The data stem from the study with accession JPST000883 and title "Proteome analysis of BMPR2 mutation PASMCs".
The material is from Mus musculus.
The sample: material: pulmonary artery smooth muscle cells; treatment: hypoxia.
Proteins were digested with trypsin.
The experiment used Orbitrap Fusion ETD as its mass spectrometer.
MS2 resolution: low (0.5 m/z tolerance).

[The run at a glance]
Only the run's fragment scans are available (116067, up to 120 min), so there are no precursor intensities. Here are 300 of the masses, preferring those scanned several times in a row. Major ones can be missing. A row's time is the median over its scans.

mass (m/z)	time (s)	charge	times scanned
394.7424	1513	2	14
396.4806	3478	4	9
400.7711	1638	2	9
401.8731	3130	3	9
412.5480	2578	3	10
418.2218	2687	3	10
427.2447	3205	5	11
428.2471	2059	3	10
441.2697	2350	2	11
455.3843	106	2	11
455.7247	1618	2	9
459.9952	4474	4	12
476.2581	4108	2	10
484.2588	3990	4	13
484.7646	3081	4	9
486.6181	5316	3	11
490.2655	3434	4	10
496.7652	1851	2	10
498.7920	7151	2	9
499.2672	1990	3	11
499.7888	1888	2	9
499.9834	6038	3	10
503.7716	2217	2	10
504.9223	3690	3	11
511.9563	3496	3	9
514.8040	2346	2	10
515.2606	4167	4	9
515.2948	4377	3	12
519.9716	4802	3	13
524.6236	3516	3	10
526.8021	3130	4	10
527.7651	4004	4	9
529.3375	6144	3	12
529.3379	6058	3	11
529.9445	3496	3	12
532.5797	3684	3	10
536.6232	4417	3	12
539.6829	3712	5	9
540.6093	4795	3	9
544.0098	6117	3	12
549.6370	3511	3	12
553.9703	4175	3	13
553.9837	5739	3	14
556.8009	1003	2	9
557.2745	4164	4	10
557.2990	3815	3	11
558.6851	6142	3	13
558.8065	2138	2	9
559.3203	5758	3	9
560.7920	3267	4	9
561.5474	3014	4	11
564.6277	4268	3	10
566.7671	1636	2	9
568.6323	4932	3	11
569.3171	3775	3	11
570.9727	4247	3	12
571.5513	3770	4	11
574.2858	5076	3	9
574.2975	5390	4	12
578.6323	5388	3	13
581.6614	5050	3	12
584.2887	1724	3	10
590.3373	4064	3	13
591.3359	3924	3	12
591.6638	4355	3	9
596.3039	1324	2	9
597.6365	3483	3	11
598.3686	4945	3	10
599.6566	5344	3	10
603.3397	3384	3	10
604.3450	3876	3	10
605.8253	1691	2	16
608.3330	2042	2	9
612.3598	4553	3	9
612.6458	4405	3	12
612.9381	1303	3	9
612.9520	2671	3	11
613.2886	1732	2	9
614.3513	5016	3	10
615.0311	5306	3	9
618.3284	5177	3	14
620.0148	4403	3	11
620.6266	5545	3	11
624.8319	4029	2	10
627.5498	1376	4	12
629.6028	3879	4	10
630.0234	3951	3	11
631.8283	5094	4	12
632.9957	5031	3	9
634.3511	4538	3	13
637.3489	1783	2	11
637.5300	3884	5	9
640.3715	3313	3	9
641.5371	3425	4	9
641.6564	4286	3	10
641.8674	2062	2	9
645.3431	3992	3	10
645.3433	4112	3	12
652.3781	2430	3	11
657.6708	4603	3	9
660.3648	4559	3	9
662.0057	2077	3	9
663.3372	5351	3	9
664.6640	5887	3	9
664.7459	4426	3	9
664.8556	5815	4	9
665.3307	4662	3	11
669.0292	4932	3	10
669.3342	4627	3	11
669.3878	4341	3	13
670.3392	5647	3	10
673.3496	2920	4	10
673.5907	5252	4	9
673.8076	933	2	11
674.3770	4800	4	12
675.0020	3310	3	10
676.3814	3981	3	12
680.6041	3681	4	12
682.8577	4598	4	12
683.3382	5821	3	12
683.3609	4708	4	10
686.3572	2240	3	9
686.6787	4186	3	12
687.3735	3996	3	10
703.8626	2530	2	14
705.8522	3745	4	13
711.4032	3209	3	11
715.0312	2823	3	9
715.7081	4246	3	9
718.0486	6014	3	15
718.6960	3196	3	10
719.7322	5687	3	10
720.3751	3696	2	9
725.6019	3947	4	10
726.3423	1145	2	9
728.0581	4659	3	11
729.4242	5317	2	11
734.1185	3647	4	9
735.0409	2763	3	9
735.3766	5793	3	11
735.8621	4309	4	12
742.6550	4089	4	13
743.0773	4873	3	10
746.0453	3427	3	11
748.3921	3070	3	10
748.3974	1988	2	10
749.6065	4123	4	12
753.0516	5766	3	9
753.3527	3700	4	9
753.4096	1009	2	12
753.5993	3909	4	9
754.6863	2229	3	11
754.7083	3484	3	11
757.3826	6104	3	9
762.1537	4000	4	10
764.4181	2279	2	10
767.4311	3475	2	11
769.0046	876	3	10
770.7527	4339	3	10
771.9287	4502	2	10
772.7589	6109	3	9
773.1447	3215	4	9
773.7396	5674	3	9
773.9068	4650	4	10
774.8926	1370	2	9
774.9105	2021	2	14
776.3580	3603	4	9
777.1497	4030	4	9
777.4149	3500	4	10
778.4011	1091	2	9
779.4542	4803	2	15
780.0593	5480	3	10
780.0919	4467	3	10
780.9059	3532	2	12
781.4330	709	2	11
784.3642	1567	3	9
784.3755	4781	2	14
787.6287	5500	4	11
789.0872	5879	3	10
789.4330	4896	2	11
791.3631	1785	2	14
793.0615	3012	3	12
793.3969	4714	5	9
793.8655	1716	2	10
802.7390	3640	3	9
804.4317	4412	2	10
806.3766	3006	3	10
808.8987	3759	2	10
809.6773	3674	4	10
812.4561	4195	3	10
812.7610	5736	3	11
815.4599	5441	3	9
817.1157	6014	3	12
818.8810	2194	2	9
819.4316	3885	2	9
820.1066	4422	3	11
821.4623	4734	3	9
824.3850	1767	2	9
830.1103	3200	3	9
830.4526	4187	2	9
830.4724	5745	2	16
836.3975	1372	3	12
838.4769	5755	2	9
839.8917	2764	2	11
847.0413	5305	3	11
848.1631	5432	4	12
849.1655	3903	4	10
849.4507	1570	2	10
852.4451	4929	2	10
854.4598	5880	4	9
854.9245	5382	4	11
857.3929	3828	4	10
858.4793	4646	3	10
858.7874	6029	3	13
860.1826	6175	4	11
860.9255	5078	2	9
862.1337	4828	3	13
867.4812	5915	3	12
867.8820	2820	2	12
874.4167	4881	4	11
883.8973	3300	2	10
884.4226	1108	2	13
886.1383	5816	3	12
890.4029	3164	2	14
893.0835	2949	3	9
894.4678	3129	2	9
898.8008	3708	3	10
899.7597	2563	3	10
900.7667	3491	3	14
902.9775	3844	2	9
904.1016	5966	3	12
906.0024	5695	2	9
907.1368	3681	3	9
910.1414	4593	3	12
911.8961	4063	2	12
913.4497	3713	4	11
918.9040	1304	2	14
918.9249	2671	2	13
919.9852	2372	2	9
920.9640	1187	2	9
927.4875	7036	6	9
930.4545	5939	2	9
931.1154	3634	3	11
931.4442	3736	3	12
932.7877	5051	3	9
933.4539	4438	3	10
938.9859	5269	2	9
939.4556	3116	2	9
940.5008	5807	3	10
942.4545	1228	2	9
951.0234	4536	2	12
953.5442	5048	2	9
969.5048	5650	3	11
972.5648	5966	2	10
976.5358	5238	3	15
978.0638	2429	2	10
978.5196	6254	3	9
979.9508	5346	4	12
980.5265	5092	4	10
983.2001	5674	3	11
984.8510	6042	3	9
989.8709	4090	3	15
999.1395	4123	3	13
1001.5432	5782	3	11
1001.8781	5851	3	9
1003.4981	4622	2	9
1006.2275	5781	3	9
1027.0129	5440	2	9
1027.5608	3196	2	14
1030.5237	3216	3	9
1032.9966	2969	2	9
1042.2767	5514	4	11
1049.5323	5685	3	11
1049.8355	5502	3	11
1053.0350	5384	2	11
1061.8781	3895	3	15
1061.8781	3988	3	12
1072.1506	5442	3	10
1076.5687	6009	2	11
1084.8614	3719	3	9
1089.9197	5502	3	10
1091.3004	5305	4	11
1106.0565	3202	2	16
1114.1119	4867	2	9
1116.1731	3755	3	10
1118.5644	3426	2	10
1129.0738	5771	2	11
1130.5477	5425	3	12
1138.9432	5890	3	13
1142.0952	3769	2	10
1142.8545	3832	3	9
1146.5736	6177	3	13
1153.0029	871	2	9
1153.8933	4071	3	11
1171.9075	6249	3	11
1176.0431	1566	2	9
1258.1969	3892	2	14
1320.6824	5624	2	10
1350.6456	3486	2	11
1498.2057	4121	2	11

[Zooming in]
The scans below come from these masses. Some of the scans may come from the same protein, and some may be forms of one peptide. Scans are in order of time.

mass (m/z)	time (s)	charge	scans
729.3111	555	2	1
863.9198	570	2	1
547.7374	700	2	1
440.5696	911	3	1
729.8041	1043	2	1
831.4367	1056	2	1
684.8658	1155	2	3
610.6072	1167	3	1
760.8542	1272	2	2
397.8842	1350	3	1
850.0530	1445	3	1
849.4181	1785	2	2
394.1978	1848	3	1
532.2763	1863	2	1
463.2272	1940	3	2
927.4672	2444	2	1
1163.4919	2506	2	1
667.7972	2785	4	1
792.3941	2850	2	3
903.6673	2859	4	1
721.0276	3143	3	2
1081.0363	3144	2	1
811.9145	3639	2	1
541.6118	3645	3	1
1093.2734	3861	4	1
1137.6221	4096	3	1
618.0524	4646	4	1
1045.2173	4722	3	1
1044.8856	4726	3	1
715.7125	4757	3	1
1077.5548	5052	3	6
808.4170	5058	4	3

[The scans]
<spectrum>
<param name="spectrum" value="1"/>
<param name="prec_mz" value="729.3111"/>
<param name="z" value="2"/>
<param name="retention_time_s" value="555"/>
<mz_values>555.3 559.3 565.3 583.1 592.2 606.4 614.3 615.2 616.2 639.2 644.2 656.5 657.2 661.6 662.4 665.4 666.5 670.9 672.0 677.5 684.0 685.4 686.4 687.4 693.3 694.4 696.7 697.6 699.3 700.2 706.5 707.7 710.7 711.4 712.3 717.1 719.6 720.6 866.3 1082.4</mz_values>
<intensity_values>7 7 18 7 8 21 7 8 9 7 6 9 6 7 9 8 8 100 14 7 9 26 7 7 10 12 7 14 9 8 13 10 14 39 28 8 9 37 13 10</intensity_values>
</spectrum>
What each peak is:
ion	m/z
b7	866.3
b9 +SE	1082.4
b10^2 +E	606.4
b11^2 +E	670.9
y5 or b5-NH3	592.2
p-H2O^2	720.6
Proposed peptide: HADREQESEEEV (confidence 90%)
Protein: Transmembrane protein 45A (Tmem45a, Q60774)

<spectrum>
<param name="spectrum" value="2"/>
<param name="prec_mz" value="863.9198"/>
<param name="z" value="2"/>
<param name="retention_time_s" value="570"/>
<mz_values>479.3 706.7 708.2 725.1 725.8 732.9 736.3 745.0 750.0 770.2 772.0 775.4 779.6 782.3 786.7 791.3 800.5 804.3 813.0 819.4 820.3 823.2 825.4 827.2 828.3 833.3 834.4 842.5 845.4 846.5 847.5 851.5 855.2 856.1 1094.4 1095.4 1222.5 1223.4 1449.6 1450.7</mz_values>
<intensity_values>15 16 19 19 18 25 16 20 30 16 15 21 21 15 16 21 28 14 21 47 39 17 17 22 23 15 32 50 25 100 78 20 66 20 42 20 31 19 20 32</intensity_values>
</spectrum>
What each peak is:
ion	m/z
y6	708.2
y9 +EQE	1094.4
y10 +K	1222.5
y12^2 +NK	732.9
b12	1449.6
p-H2O^2	855.2
y9 isotope	1095.4
y10 isotope	1223.4
Proposed peptide: YVNKKEQESEVDMK (confidence 99%)
Protein: NADH dehydrogenase [ubiquinone] iron-sulfur protein 8, mitochondrial (Ndufs8, Q8K3J1)

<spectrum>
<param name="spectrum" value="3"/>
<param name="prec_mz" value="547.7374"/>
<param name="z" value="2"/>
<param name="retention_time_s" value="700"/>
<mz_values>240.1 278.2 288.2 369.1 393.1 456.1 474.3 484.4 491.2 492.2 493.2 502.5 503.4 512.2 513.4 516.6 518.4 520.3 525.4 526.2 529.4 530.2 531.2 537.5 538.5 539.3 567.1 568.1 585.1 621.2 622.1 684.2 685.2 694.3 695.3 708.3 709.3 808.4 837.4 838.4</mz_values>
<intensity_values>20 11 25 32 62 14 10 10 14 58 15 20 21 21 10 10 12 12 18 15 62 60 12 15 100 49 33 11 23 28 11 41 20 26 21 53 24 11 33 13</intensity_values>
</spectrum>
What each peak is:
ion	m/z
y2 +MK	278.2
y3 +D	393.1
y4 +V	492.2
y5 +E	621.2
y6 +S	708.3
y7 +E	837.4
b2-H2O	240.1
b3-H2O	369.1
b4-H2O	456.1
b5-H2O	585.1
b6-H2O	684.2
p-H2O^2	538.5
y4 isotope	493.2
y5 isotope	622.1
y6 isotope	709.3
y7 isotope	838.4
Proposed peptide: EQESEVDMK (confidence 99%)
Protein: NADH dehydrogenase [ubiquinone] iron-sulfur protein 8, mitochondrial (Ndufs8, Q8K3J1)

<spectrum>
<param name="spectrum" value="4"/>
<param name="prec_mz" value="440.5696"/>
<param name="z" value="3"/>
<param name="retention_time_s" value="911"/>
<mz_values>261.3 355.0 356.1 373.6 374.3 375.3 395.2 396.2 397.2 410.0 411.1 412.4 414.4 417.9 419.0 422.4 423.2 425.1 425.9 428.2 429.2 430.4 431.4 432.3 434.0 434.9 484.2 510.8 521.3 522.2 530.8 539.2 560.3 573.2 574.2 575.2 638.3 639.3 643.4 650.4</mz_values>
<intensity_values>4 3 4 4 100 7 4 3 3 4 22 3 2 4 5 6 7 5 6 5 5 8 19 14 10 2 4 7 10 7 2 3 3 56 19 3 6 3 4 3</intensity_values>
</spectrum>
What each peak is:
ion	m/z
y5	650.4
y6^2 +P	374.3
Proposed peptide: SSSPITPQFLSR (confidence 90%)
Protein: Uncharacterized protein (Tmem45a2, Q8CEZ6)

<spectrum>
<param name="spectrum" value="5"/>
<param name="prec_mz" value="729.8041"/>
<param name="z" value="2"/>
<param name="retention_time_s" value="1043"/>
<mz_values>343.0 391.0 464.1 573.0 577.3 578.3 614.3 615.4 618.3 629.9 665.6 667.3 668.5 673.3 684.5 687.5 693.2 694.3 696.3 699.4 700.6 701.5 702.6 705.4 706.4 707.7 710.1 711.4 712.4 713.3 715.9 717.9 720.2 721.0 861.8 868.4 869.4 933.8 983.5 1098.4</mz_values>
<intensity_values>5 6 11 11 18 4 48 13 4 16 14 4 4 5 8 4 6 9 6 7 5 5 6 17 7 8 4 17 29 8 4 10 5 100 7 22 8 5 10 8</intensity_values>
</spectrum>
What each peak is:
ion	m/z
y3 +C(cam)ER	464.1
y4 +L	577.3
y5 +K	705.4
y6 +Y	868.4
y7 +D	983.5
y8 +D	1098.4
y9^2 +C(cam)	629.9
y10^2 +A	665.6
y5-H2O	687.5
b3-H2O	343.0
p-H2O^2	721.0
y4 isotope	578.3
y5 isotope	706.4
y6 isotope	869.4
Proposed peptide: EAC(cam)DDYKLC(cam)ER (confidence 99%)
Protein: Matrix Gla protein (Mgp, P19788)

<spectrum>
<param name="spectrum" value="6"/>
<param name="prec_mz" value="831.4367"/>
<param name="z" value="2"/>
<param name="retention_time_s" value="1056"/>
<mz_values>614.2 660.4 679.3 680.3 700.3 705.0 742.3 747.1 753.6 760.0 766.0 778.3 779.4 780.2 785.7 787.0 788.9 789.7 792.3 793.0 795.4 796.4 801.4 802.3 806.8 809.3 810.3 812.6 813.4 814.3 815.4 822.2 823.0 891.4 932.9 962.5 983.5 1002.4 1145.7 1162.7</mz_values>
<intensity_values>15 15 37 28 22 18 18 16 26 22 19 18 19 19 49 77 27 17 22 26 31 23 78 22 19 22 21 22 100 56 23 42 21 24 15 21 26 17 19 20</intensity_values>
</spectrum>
What each peak is:
ion	m/z
y7	679.3
y8 +V	778.3
y9 +L	891.4
y10 +A	962.5
y12 +TV	1162.7
b7	700.3
b10 +ALV	983.5
p-H2O^2	822.2
Proposed peptide: VKSGQTVALVGNSGC(cam)GK (confidence 90%)
Protein: ATP-dependent translocase ABCB1 (Abcb1a, P21447) (or a close relative)

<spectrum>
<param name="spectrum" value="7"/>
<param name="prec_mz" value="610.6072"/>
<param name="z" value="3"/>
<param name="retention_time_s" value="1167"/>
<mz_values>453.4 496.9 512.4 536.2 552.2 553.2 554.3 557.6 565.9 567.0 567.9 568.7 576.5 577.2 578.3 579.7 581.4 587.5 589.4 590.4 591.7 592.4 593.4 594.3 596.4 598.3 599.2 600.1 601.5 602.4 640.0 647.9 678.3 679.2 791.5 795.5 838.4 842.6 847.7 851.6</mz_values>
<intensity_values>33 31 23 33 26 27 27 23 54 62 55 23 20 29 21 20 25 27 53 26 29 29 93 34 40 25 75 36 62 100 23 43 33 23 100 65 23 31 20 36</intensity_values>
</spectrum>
What each peak is:
ion	m/z
y4	536.2
y6 +AA	678.3
y7 +C(cam)	838.4
y10^2 +QQS	591.7
y11^2 +P	640.0
b4	552.2
b7^2 +PQQ	453.4
b8^2 +S	496.9
b9^2 +C(cam)	577.2
b11^2 +AA	647.9
b14^2 +TQC(cam)	842.6
Proposed peptide: VHWEPQQSC(cam)AATQC(cam)K (confidence 99%)
Protein: BMP-binding endothelial regulator protein (Bmper, Q8CJ69)

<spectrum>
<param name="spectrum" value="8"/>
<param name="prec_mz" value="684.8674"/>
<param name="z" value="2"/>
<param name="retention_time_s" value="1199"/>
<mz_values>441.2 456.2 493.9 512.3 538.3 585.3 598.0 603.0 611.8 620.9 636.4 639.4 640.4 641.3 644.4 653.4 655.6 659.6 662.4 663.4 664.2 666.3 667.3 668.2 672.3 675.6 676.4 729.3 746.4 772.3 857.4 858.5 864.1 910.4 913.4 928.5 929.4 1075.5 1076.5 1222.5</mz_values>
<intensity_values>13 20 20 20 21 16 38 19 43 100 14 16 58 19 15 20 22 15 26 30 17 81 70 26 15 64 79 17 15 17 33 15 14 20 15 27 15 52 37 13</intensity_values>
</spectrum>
What each peak is:
ion	m/z
y3 +FFK	441.2
y4 +A	512.3
y5 +K	640.4
y8 +EGS	913.4
b4	456.2
b5 +E	585.3
b7 +GS	729.3
b8 +K	857.4
b9 +A	928.5
b10 +F	1075.5
b10^2	538.3
b11 +F	1222.5
b11^2	611.8
b9-H2O	910.4
p-H2O^2	675.6
y5 isotope	641.3
b8 isotope	858.5
b9 isotope	929.4
b10 isotope	1076.5
Proposed peptide: IARDEGSKAFFK (confidence 99%)
Protein: ADP/ATP translocase 2 (Slc25a5, P51881)

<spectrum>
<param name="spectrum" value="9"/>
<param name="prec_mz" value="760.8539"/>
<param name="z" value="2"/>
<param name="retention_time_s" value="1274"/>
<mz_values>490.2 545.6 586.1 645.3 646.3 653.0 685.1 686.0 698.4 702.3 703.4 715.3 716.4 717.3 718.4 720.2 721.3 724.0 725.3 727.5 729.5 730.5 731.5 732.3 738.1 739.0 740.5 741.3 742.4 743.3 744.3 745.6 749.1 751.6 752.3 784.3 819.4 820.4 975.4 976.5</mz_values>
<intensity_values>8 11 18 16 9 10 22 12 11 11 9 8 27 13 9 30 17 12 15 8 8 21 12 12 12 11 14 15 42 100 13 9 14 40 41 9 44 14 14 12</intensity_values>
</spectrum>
What each peak is:
ion	m/z
y4	490.2
y6 +TE	720.2
y7 +V	819.4
y9 +GV	975.4
b5-NH3	586.1
b7-NH3	784.3
b6 or y6-H2O	702.3
p-H2O^2	752.3
y6 isotope	721.3
y7 isotope	820.4
Proposed peptide: QC(cam)QEGVVTESEVR (confidence 90%)
Protein: BMP-binding endothelial regulator protein (Bmper, Q8CJ69)

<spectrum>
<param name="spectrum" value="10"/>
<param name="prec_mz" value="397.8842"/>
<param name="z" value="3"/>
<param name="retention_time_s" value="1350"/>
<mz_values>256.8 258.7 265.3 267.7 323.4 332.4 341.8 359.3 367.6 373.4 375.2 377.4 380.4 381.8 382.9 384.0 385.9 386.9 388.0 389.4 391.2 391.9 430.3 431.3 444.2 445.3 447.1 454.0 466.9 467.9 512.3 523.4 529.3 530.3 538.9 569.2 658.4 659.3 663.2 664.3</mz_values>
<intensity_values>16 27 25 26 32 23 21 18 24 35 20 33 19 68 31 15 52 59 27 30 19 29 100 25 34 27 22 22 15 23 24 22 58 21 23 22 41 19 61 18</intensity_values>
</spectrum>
What each peak is:
ion	m/z
y4	430.3
y5 +V	529.3
y5^2	265.3
y6 +E	658.4
b4	447.1
b5^2 +S	267.7
b6 +E	663.2
b6^2	332.4
b7^2 +V	381.8
b9^2 +GL	466.9
b5-H2O^2	258.7
y7^2 or y3	373.4
b10^2 or y10-H2O^2	523.4
p-H2O^3	391.9
y4 isotope	431.3
y5 isotope	530.3
y6 isotope	659.3
b6 isotope	664.3
Proposed peptide: KGC(cam)TSEVGLLK (confidence 99%)
Protein: Transmembrane protein 45A (Tmem45a, Q60774)

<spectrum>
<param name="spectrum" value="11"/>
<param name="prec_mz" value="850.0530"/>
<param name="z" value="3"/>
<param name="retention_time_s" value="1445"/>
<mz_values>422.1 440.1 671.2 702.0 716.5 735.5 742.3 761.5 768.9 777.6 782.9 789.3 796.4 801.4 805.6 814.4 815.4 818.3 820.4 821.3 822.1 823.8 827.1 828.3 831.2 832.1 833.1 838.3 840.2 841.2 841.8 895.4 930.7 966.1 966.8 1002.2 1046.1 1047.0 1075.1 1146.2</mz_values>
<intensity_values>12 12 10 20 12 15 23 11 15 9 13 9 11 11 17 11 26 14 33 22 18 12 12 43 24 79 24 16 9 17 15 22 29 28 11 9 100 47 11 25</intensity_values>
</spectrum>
What each peak is:
ion	m/z
y13^2	702.0
y16^2 +EEQ	895.4
y17^2 +A	930.7
y18^2 +A	966.1
y19^2 +C(cam)	1046.1
y20^3 +I	735.5
y21^2 +S	1146.2
b15^2	823.8
b7-H2O	742.3
b15-H2O^2	814.4
Proposed peptide: EQSIC(cam)AAEEQPTEDGQSDANKIK (confidence 90%)
Protein: Translocation protein SEC63 homolog (Sec63, Q8VHE0)

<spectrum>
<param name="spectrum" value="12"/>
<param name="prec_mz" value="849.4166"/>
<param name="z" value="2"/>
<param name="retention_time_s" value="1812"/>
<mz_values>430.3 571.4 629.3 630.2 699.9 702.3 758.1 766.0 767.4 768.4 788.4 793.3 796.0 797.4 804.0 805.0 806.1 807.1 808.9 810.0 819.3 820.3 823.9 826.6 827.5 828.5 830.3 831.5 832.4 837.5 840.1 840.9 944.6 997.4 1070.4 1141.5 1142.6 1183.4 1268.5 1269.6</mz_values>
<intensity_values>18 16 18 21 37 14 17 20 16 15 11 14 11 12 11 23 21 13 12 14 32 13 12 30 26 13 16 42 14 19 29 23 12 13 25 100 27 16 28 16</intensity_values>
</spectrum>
What each peak is:
ion	m/z
y4	430.3
y6 +SL	630.2
y7 +H	767.4
y10 +PNY	1141.5
y10^2	571.4
y13^2 +GAE	699.9
b12	1268.5
y10 isotope	1142.6
b12 isotope	1269.6
Proposed peptide: ALN(deam)GAEPNYHSLPSAR (confidence 65%); or other (confidence 35%)
Protein: Ragulator complex protein LAMTOR1 (Lamtor1, Q9CQ22), if the peptide is right

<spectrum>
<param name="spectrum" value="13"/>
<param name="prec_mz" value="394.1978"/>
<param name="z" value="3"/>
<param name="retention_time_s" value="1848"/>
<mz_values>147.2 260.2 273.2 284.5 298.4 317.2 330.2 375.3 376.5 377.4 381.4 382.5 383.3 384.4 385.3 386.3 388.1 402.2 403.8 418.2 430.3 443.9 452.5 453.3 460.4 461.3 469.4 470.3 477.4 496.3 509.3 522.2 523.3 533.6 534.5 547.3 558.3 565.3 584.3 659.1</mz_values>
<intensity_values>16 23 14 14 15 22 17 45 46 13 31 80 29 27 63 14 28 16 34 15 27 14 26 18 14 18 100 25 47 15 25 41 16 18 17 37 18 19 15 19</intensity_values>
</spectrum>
What each peak is:
ion	m/z
y1 +K	147.2
y2 +I	260.2
y3 +D	375.3
y4 +F	522.2
b3 +RLD	385.3
b4^2 +C(cam)	273.2
b5 +N	659.1
b5^2	330.2
b6^2 +F	403.8
b7^2 +D	461.3
b3 isotope	386.3
y4 isotope	523.3
Proposed peptide: RLDC(cam)NFDIK (confidence 99%)
Protein: E3 ubiquitin-protein ligase RNF13 (Rnf13, O54965)

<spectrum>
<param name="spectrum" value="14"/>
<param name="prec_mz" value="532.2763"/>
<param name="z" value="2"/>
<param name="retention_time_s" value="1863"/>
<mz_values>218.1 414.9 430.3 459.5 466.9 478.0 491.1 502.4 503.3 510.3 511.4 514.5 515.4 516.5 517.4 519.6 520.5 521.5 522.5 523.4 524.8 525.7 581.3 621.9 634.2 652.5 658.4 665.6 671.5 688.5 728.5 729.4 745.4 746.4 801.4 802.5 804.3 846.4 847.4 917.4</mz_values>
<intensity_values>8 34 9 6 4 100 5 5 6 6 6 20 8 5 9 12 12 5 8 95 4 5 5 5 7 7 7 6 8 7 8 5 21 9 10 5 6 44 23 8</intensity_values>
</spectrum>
What each peak is:
ion	m/z
y4	430.3
y6 +EV	658.4
y7 +S	745.4
y8 +T	846.4
b2 +GC(cam)	218.1
b6	634.2
b8 +GL	804.3
b9 +L	917.4
y8-H2O^2	414.9
p-H2O^2	523.4
y7 isotope	746.4
y8 isotope	847.4
Proposed peptide: GC(cam)TSEVGLLK (confidence 99%)
Protein: Transmembrane protein 45A (Tmem45a, Q60774)

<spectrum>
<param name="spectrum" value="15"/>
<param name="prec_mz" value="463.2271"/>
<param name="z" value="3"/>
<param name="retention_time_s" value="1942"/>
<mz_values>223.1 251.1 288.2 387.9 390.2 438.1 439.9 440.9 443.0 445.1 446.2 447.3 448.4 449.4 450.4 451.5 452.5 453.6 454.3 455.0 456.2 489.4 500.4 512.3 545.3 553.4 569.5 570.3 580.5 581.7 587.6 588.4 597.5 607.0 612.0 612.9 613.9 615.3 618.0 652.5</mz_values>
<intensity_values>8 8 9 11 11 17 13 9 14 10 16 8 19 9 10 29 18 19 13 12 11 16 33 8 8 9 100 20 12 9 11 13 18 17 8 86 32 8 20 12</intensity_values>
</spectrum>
What each peak is:
ion	m/z
y2 +LR	288.2
y4 +KE	545.3
y7^2 +FGE	439.9
y8^2 +V	489.4
y9^2 +C(cam)	569.5
y10^2 +S	612.9
b2 +YS	251.1
a2	223.1
Proposed peptide: YSC(cam)VFGEKELR (confidence 99%)
Protein: Embigin (Emb, P21995)

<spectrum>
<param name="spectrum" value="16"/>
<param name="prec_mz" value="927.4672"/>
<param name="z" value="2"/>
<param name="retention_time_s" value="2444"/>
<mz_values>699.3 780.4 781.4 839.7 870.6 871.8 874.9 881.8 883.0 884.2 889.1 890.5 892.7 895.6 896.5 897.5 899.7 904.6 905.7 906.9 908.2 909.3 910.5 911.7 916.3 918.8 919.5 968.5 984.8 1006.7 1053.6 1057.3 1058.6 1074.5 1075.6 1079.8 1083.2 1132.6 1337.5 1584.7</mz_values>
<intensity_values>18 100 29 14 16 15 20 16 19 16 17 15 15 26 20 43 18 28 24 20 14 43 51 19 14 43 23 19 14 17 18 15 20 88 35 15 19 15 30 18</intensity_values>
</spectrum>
What each peak is:
ion	m/z
y7	780.4
y8 +D	895.6
y10 +AS	1053.6
y13 +GIN	1337.5
y16^2 +RFV	870.6
b10	1074.5
p-H2O^2	918.8
y7 isotope	781.4
b10 isotope	1075.6
Proposed peptide: NRFVGINASDINYSAGR (confidence 90%)
Protein: Prostaglandin reductase-3 (Ptgr3, Q8BGC4)

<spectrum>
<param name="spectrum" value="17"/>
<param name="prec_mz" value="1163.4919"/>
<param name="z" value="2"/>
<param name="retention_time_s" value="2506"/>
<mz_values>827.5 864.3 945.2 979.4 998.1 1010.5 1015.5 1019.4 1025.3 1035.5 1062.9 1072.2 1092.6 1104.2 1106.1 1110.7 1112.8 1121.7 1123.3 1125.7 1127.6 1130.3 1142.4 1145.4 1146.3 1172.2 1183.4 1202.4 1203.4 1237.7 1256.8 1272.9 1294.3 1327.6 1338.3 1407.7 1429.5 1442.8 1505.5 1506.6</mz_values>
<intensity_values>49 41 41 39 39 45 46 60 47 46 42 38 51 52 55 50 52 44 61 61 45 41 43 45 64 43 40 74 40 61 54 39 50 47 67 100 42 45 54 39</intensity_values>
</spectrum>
What each peak is:
ion	m/z
y8	864.3
y9 +D	979.4
y10 +L	1092.6
y13 +SYY	1505.5
y13 isotope	1506.6
Proposed peptide: C(cam)VQSC(cam)SVSYYLDHSSEGGYK (confidence 60%); or other (confidence 40%)
Protein: Proprotein convertase subtilisin/kexin type 5 (Pcsk5, Q04592), if the peptide is right

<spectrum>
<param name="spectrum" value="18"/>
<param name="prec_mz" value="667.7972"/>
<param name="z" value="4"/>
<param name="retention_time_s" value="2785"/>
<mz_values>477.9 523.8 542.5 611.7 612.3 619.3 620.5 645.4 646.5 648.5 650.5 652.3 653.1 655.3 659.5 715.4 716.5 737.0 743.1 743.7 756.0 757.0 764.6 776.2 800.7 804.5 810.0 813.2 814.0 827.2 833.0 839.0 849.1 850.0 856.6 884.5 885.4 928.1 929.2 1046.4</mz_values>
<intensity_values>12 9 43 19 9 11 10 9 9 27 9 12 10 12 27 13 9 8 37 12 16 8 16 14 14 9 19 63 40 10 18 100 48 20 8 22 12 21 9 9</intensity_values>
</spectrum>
What each peak is:
ion	m/z
y12^2	756.0
y13^2 +D	813.2
y13^3	542.5
y14^2 +A	849.1
y15^2 +A	884.5
Proposed peptide: TASNIIDVSAADSQGMEQHEYMDR (confidence 90%)
Protein: Ragulator complex protein LAMTOR1 (Lamtor1, Q9CQ22)

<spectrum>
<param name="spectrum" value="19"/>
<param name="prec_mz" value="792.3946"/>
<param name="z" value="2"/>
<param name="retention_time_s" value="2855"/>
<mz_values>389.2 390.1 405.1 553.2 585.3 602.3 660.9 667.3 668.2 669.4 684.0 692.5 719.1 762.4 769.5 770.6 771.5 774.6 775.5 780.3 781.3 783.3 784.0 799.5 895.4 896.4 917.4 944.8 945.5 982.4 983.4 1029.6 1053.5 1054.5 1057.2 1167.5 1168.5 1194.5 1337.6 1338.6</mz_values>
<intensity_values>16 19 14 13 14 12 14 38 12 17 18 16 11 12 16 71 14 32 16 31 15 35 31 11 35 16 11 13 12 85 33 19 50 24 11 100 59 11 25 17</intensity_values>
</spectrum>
Against scan 16, this peptide measures about 270.15 Da lighter. Shared peaks include that scan's y7, y8, y10 and y13.
What each peak is:
ion	m/z
y4	390.1
y5 +Y	553.2
y6 +N	667.3
y7 +I	780.3
y8 +D	895.4
y9 +S	982.4
y10 +A	1053.5
y11 +N	1167.5
y13 +GI	1337.6
y13^2	669.4
y14^2 +V	719.1
b6	602.3
b9 +SDI	917.4
b11 +NY	1194.5
y7-H2O	762.4
b6-NH3	585.3
a4	389.2
p-H2O^2	783.3
y6 isotope	668.2
y7 isotope	781.3
y8 isotope	896.4
y9 isotope	983.4
y10 isotope	1054.5
y11 isotope	1168.5
y13 isotope	1338.6
Proposed peptide: FVGINASDINYSAGR (confidence 99%)
Protein: Prostaglandin reductase-3 (Ptgr3, Q8BGC4)

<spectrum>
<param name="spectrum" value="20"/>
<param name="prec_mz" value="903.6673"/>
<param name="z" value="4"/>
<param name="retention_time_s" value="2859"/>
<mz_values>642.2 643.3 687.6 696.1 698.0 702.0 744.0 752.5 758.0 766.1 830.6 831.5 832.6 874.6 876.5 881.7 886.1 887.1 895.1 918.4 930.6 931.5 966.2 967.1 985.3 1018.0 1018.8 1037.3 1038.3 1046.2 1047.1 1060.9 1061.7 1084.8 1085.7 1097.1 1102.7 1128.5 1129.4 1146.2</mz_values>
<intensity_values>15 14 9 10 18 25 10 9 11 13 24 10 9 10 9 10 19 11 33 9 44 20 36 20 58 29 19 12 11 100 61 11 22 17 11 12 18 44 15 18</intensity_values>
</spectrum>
Compared with scan 11, the neutral mass is about 1063.50 Da heavier. The peaks in common include scan 11's y13^2, y16^2, y17^2, y18^2, y19^2 and y21^2.
What each peak is:
ion	m/z
y13^2	702.0
y15^2 +EQ	830.6
y16^2 +E	895.1
y17^2 +A	930.6
y18^2 +A	966.2
y19^2 +C(cam)	1046.2
y20^2 +I	1102.7
y21^2 +S	1146.2
y30^3	1128.5
b6-H2O	642.2
b8-H2O	918.4
Proposed peptide: QTMAEVFEKEQSIC(cam)AAEEQPTEDGQSDANKIK (confidence 90%)
Protein: Translocation protein SEC63 homolog (Sec63, Q8VHE0)

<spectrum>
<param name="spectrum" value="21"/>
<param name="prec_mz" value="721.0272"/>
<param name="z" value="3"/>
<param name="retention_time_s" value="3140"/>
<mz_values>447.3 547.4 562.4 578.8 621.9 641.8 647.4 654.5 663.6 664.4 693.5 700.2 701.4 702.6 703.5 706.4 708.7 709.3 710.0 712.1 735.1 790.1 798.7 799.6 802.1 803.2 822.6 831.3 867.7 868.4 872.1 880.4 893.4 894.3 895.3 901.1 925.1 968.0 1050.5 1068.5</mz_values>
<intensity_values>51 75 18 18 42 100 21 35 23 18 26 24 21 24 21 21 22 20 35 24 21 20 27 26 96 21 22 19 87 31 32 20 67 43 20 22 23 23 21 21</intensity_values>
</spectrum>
What each peak is:
ion	m/z
y7	893.4
y7^2	447.3
y9^2 +SL	547.4
y12^2 +FID	735.1
y14^2 +HQ	867.7
y16^3 +NI	654.5
b6	693.5
b9 +FID	1068.5
b9-H2O	1050.5
y7 isotope	894.3
Proposed peptide: EANIHQFIDSLPDKYNTR (confidence 90%)
Protein: ATP-dependent translocase ABCB1 (Abcb1a, P21447) (or a close relative)

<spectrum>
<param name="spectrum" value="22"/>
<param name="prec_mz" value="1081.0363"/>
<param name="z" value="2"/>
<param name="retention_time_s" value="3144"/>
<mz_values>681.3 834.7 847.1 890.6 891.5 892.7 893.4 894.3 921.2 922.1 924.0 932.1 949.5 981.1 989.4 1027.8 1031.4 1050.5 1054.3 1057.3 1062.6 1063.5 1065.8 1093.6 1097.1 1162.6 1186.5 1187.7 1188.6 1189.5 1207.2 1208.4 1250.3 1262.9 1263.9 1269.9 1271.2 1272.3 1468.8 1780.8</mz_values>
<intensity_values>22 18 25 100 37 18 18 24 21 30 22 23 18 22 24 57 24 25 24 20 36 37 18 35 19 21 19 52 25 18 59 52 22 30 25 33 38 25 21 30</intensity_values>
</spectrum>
What each peak is:
ion	m/z
y5	681.3
y7 +PD	893.4
y9 +SL	1093.6
y12 +FID	1468.8
y15^2 +IHQ	924.0
y16^2 +N	981.1
y8-NH3	989.4
b9-H2O	1050.5
Proposed peptide: EANIHQFIDSLPDKYNTR (confidence 90%)
Protein: ATP-dependent translocase ABCB1 (Abcb1a, P21447) (or a close relative)

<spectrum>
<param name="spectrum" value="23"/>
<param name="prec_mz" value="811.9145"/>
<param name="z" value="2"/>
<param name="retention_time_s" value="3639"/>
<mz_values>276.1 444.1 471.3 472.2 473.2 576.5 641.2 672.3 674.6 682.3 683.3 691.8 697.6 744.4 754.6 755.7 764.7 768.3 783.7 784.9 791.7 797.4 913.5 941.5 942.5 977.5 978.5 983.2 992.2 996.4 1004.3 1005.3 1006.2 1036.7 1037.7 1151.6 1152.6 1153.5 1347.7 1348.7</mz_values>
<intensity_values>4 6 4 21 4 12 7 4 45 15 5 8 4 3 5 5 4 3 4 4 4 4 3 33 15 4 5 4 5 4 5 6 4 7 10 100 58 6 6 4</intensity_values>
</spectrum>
What each peak is:
ion	m/z
y6	672.3
y9 +PGD	941.5
y9^2	471.3
y11 +PL	1151.6
y11^2	576.5
y13 +PV	1347.7
y13^2	674.6
y14^2 +C(cam)	754.6
b2 +DC(cam)	276.1
b4 +PV	472.2
b6 +PL	682.3
y10-H2O	1036.7
y10-NH3	1037.7
a4	444.1
b4 isotope	473.2
b6 isotope	683.3
y9 isotope	942.5
y11 isotope	1152.6
y13 isotope	1348.7
Proposed peptide: DC(cam)PVPLPGDGDLLVR (confidence 90%)
Protein: Prostaglandin reductase-3 (Ptgr3, Q8BGC4)

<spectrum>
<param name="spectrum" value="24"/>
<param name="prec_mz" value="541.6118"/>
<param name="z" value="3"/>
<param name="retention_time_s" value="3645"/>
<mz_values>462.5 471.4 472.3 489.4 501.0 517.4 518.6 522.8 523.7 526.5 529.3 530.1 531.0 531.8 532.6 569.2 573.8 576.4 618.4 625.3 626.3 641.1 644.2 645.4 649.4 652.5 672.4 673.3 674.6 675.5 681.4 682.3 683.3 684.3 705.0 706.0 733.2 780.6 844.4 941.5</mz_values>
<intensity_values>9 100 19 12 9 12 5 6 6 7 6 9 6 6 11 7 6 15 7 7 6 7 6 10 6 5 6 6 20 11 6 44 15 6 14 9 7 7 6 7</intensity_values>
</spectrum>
Same neutral mass as scan 23, in a different charge state and at about the same time. Recurring here: that scan's b6, y6, y9, y9^2, y11^2 and y13^2.
What each peak is:
ion	m/z
y6	672.4
y8 +GD	844.4
y9 +P	941.5
y9^2	471.4
y11^2 +PL	576.4
y13^2 +PV	674.6
b5	569.2
b6 +L	682.3
y9-H2O^2	462.5
b6 isotope	683.3
Proposed peptide: DC(cam)PVPLPGDGDLLVR (confidence 99%)
Protein: Prostaglandin reductase-3 (Ptgr3, Q8BGC4)

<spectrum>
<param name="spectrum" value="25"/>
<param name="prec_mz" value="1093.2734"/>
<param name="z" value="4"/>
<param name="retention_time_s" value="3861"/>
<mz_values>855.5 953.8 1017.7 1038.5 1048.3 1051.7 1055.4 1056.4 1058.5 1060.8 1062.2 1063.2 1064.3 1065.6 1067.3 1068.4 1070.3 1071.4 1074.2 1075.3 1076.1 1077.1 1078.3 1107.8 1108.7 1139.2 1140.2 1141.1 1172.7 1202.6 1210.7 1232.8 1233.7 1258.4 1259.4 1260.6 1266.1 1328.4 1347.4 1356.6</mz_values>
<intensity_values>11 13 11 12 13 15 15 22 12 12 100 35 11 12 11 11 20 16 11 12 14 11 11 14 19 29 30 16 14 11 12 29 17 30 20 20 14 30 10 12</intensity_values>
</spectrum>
What each peak is:
ion	m/z
y7	855.5
b22^2	1232.8
b36^3	1328.4
y9 or b29^3	1056.4
Proposed peptide: DLHYQNPHSNAVGNPEYLNTAQPTC(cam)LSSGFNSPALWIQK via the M+1 peak (confidence 20%); or DLHYQNPHSN(deam)AVGNPEYLNTAQPTC(cam)LSSGFNSPALWIQK (confidence 5%); or DLHYQNPHSNAVGNPEYLN(deam)TAQPTC(cam)LSSGFNSPALWIQK (confidence 5%); or DLHYQNPHSNAVGN(deam)PEYLNTAQPTC(cam)LSSGFNSPALWIQK (confidence 5%); or other (confidence 65%)
Protein: Epidermal growth factor receptor (Egfr, Q01279), if the peptide is right

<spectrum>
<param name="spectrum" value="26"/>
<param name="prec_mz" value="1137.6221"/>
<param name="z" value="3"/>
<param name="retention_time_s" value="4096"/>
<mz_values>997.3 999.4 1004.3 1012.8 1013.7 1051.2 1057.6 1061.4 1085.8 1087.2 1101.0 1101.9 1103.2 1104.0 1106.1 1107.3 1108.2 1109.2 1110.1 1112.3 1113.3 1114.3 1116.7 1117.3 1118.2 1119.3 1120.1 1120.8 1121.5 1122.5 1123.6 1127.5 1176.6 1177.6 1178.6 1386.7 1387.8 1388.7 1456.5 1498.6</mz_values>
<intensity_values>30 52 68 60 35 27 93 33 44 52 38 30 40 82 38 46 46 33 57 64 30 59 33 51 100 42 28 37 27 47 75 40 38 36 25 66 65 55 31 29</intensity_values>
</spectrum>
What each peak is: nothing assigned
Proposed peptide: no confident match

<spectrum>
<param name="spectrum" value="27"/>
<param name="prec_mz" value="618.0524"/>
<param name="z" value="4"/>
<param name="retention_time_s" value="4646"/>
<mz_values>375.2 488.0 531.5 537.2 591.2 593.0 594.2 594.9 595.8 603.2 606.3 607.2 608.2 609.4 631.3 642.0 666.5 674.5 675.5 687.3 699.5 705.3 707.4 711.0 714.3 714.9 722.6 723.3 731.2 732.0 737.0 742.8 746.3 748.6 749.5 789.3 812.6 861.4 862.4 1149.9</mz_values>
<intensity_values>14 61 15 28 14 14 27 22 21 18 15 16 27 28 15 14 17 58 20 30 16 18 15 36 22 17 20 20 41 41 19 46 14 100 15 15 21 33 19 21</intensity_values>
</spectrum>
What each peak is:
ion	m/z
y10^2	594.2
y11^2 +C(cam)	674.5
y12^2 +N	731.2
y17^3	687.3
y18^3 +A	711.0
b6	631.3
b7 +D	746.3
b8 +D	861.4
b11^2 +FNC(cam)	642.0
y12^3 or y8^2	488.0
y13^3 or y9^2	537.2
b13^2 or y19^3	748.6
Proposed peptide: LLLAGYDDFNC(cam)NVWDALKADR (confidence 99%)
Protein: Guanine nucleotide-binding protein G(I)/G(S)/G(T) subunit beta-1 (Gnb1, P62874)

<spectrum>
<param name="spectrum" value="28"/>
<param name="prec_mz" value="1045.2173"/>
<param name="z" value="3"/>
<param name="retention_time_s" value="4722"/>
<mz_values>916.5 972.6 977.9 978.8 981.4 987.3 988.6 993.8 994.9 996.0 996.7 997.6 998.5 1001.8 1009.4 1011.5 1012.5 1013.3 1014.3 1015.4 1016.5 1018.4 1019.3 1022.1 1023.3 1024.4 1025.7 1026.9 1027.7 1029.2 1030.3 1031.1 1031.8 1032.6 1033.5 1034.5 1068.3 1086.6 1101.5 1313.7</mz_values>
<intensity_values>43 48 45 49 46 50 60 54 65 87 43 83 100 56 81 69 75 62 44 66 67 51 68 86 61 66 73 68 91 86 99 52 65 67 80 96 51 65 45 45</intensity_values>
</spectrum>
What each peak is:
ion	m/z
y9	916.5
y13	1313.7
Proposed peptide: LLIPERDPLEEIAEN(deam)SPQTAANSAAELLK (confidence 15%); or LLIPERDPLEEIAENSPQTAANSAAELLK via the M+1 peak (confidence 10%); or other (confidence 75%)
Protein: Tensin-3 (Tns3, Q5SSZ5), if the peptide is right

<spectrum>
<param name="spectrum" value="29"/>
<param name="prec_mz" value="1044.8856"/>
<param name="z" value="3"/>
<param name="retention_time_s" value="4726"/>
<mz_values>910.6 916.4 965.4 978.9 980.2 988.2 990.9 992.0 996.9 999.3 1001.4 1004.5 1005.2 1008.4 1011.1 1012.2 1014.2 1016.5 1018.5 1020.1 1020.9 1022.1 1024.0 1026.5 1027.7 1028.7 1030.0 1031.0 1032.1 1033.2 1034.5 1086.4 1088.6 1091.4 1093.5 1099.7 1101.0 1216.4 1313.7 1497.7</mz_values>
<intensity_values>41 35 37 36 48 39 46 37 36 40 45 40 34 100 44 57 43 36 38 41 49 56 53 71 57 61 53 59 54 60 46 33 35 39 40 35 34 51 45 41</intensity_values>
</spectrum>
What each peak is:
ion	m/z
y9	916.4
y11 +TA	1088.6
y13 +PQ	1313.7
y19^2	978.9
b16^2	910.6
Proposed peptide: LLIPERDPLEEIAENSPQTAANSAAELLK (confidence 60%); or other (confidence 40%)
Protein: Tensin-3 (Tns3, Q5SSZ5), if the peptide is right

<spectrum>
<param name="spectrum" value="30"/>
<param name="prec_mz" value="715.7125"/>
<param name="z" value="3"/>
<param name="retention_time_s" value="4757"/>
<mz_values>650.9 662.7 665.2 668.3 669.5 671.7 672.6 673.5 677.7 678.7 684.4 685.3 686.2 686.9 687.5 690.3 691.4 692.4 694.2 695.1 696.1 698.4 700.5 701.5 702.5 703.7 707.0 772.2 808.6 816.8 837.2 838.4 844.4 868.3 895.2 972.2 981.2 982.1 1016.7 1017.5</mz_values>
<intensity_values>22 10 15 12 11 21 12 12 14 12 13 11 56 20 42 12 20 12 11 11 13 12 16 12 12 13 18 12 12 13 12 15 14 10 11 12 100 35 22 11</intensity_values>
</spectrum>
What each peak is:
ion	m/z
y11^2	650.9
y13^2 +EI	772.2
y15^2 +DM	895.2
y17^2 +GD	981.2
y18^2 +A	1016.7
Proposed peptide: LAGDDMEISVKELQTILNR (confidence 90%)
Protein: Calpain-1 catalytic subunit (Capn1, O35350)

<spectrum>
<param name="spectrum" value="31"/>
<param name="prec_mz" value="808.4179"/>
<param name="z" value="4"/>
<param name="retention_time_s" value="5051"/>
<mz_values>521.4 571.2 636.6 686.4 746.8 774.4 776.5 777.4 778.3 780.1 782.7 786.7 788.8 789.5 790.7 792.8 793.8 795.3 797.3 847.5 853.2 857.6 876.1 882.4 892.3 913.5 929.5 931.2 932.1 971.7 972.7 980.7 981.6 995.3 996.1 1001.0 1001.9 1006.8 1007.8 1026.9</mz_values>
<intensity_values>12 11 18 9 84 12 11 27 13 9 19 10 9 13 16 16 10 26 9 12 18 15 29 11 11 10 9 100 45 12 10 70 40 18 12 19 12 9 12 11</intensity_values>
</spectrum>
What each peak is:
ion	m/z
y15^2	857.6
y16^2 +F	931.2
y17^2 +V	980.7
b7	789.5
Proposed peptide: ETPFLSNPGTNLVFEDEISALQPEVDKLK (confidence 90%)
Protein: 5'-nucleotidase (Nt5e, Q61503)

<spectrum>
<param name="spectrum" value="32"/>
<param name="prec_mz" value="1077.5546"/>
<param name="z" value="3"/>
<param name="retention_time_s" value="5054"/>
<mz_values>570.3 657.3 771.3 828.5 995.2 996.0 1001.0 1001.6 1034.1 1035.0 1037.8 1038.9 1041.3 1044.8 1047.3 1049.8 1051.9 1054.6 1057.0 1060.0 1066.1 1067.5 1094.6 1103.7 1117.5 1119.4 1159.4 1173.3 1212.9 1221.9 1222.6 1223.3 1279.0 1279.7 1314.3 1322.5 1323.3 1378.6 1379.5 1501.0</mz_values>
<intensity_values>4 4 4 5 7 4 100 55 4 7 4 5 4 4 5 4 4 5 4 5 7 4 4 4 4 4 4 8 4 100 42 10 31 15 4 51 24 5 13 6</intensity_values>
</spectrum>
What each peak is:
ion	m/z
y7	828.5
y21^2	1173.3
y22^2 +P	1221.9
y23^2 +N	1279.0
y24^2 +S	1322.5
y27^2 +PFL	1501.0
y27^3	1001.0
b5-H2O	570.3
b6-H2O	657.3
b7-H2O	771.3
Proposed peptide: ETPFLSNPGTNLVFEDEISALQPEVDKLK (confidence 90%)
Protein: 5'-nucleotidase (Nt5e, Q61503)

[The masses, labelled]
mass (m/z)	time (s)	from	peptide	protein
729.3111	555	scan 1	HADREQESEEEV	Tmem45a
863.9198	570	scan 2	YVNKKEQESEVDMK	Ndufs8
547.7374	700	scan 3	EQESEVDMK	Ndufs8
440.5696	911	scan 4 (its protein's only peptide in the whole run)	SSSPITPQFLSR	Tmem45a2 (rests on one peptide)
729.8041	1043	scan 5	EAC(cam)DDYKLC(cam)ER	Mgp
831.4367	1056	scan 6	VKSGQTVALVGNSGC(cam)GK	Abcb1a (or a close relative)
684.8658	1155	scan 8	IARDEGSKAFFK	Slc25a5
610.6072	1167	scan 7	VHWEPQQSC(cam)AATQC(cam)K	Bmper
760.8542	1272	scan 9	QC(cam)QEGVVTESEVR	Bmper
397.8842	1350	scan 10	KGC(cam)TSEVGLLK	Tmem45a
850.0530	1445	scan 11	EQSIC(cam)AAEEQPTEDGQSDANKIK	Sec63
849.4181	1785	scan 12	ALN(deam)GAEPNYHSLPSAR (uncertain)	Lamtor1, if the peptide is right
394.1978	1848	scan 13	RLDC(cam)NFDIK	Rnf13
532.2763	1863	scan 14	GC(cam)TSEVGLLK	Tmem45a
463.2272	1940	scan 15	YSC(cam)VFGEKELR	Emb
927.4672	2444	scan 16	NRFVGINASDINYSAGR	Ptgr3
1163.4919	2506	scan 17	C(cam)VQSC(cam)SVSYYLDHSSEGGYK (uncertain)	Pcsk5, if the peptide is right
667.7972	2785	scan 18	TASNIIDVSAADSQGMEQHEYMDR	Lamtor1
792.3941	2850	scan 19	FVGINASDINYSAGR	Ptgr3
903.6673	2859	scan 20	QTMAEVFEKEQSIC(cam)AAEEQPTEDGQSDANKIK	Sec63
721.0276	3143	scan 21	EANIHQFIDSLPDKYNTR	Abcb1a (or a close relative)
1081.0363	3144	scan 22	EANIHQFIDSLPDKYNTR	Abcb1a (or a close relative)
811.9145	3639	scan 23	DC(cam)PVPLPGDGDLLVR	Ptgr3
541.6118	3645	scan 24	DC(cam)PVPLPGDGDLLVR	Ptgr3
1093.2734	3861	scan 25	DLHYQNPHSNAVGNPEYLNTAQPTC(cam)LSSGFNSPALWIQK via the M+1 peak (only a guess)	Egfr, if the peptide is right
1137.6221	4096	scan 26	no label	-
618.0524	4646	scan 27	LLLAGYDDFNC(cam)NVWDALKADR	Gnb1
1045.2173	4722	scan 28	LLIPERDPLEEIAEN(deam)SPQTAANSAAELLK (only a guess)	Tns3, if the peptide is right
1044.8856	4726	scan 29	LLIPERDPLEEIAENSPQTAANSAAELLK (uncertain)	Tns3, if the peptide is right
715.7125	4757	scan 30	LAGDDMEISVKELQTILNR	Capn1
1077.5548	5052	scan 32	ETPFLSNPGTNLVFEDEISALQPEVDKLK	Nt5e
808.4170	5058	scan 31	ETPFLSNPGTNLVFEDEISALQPEVDKLK	Nt5e

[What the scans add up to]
- Scans 1, 10 and 14: 3 peptides of Transmembrane protein 45A (Tmem45a, Q60774). These scans cover residues 251-273 of its 273 residues.
- Scans 2 and 3: 2 peptides of NADH dehydrogenase [ubiquinone] iron-sulfur protein 8, mitochondrial (Ndufs8, Q8K3J1). These scans cover residues 38-51 of its 212 residues.
- Scans 6, 21 and 22: 2 peptides of ATP-dependent translocase ABCB1 (Abcb1a, P21447). These scans cover residues 413-429 and 1147-1164 of its 1276 residues. Each could also come from a close relative.
- Scans 7 and 9: 2 peptides of BMP-binding endothelial regulator protein (Bmper, Q8CJ69). These scans cover residues 132-144 and 616-630 of its 685 residues.
- Scans 11 and 20: 2 peptides of Translocation protein SEC63 homolog (Sec63, Q8VHE0). These scans cover residues 477-508 of its 760 residues.
- Scans 16, 19, 23 and 24: 3 peptides of Prostaglandin reductase-3 (Ptgr3, Q8BGC4). These scans cover residues 54-85 of its 377 residues.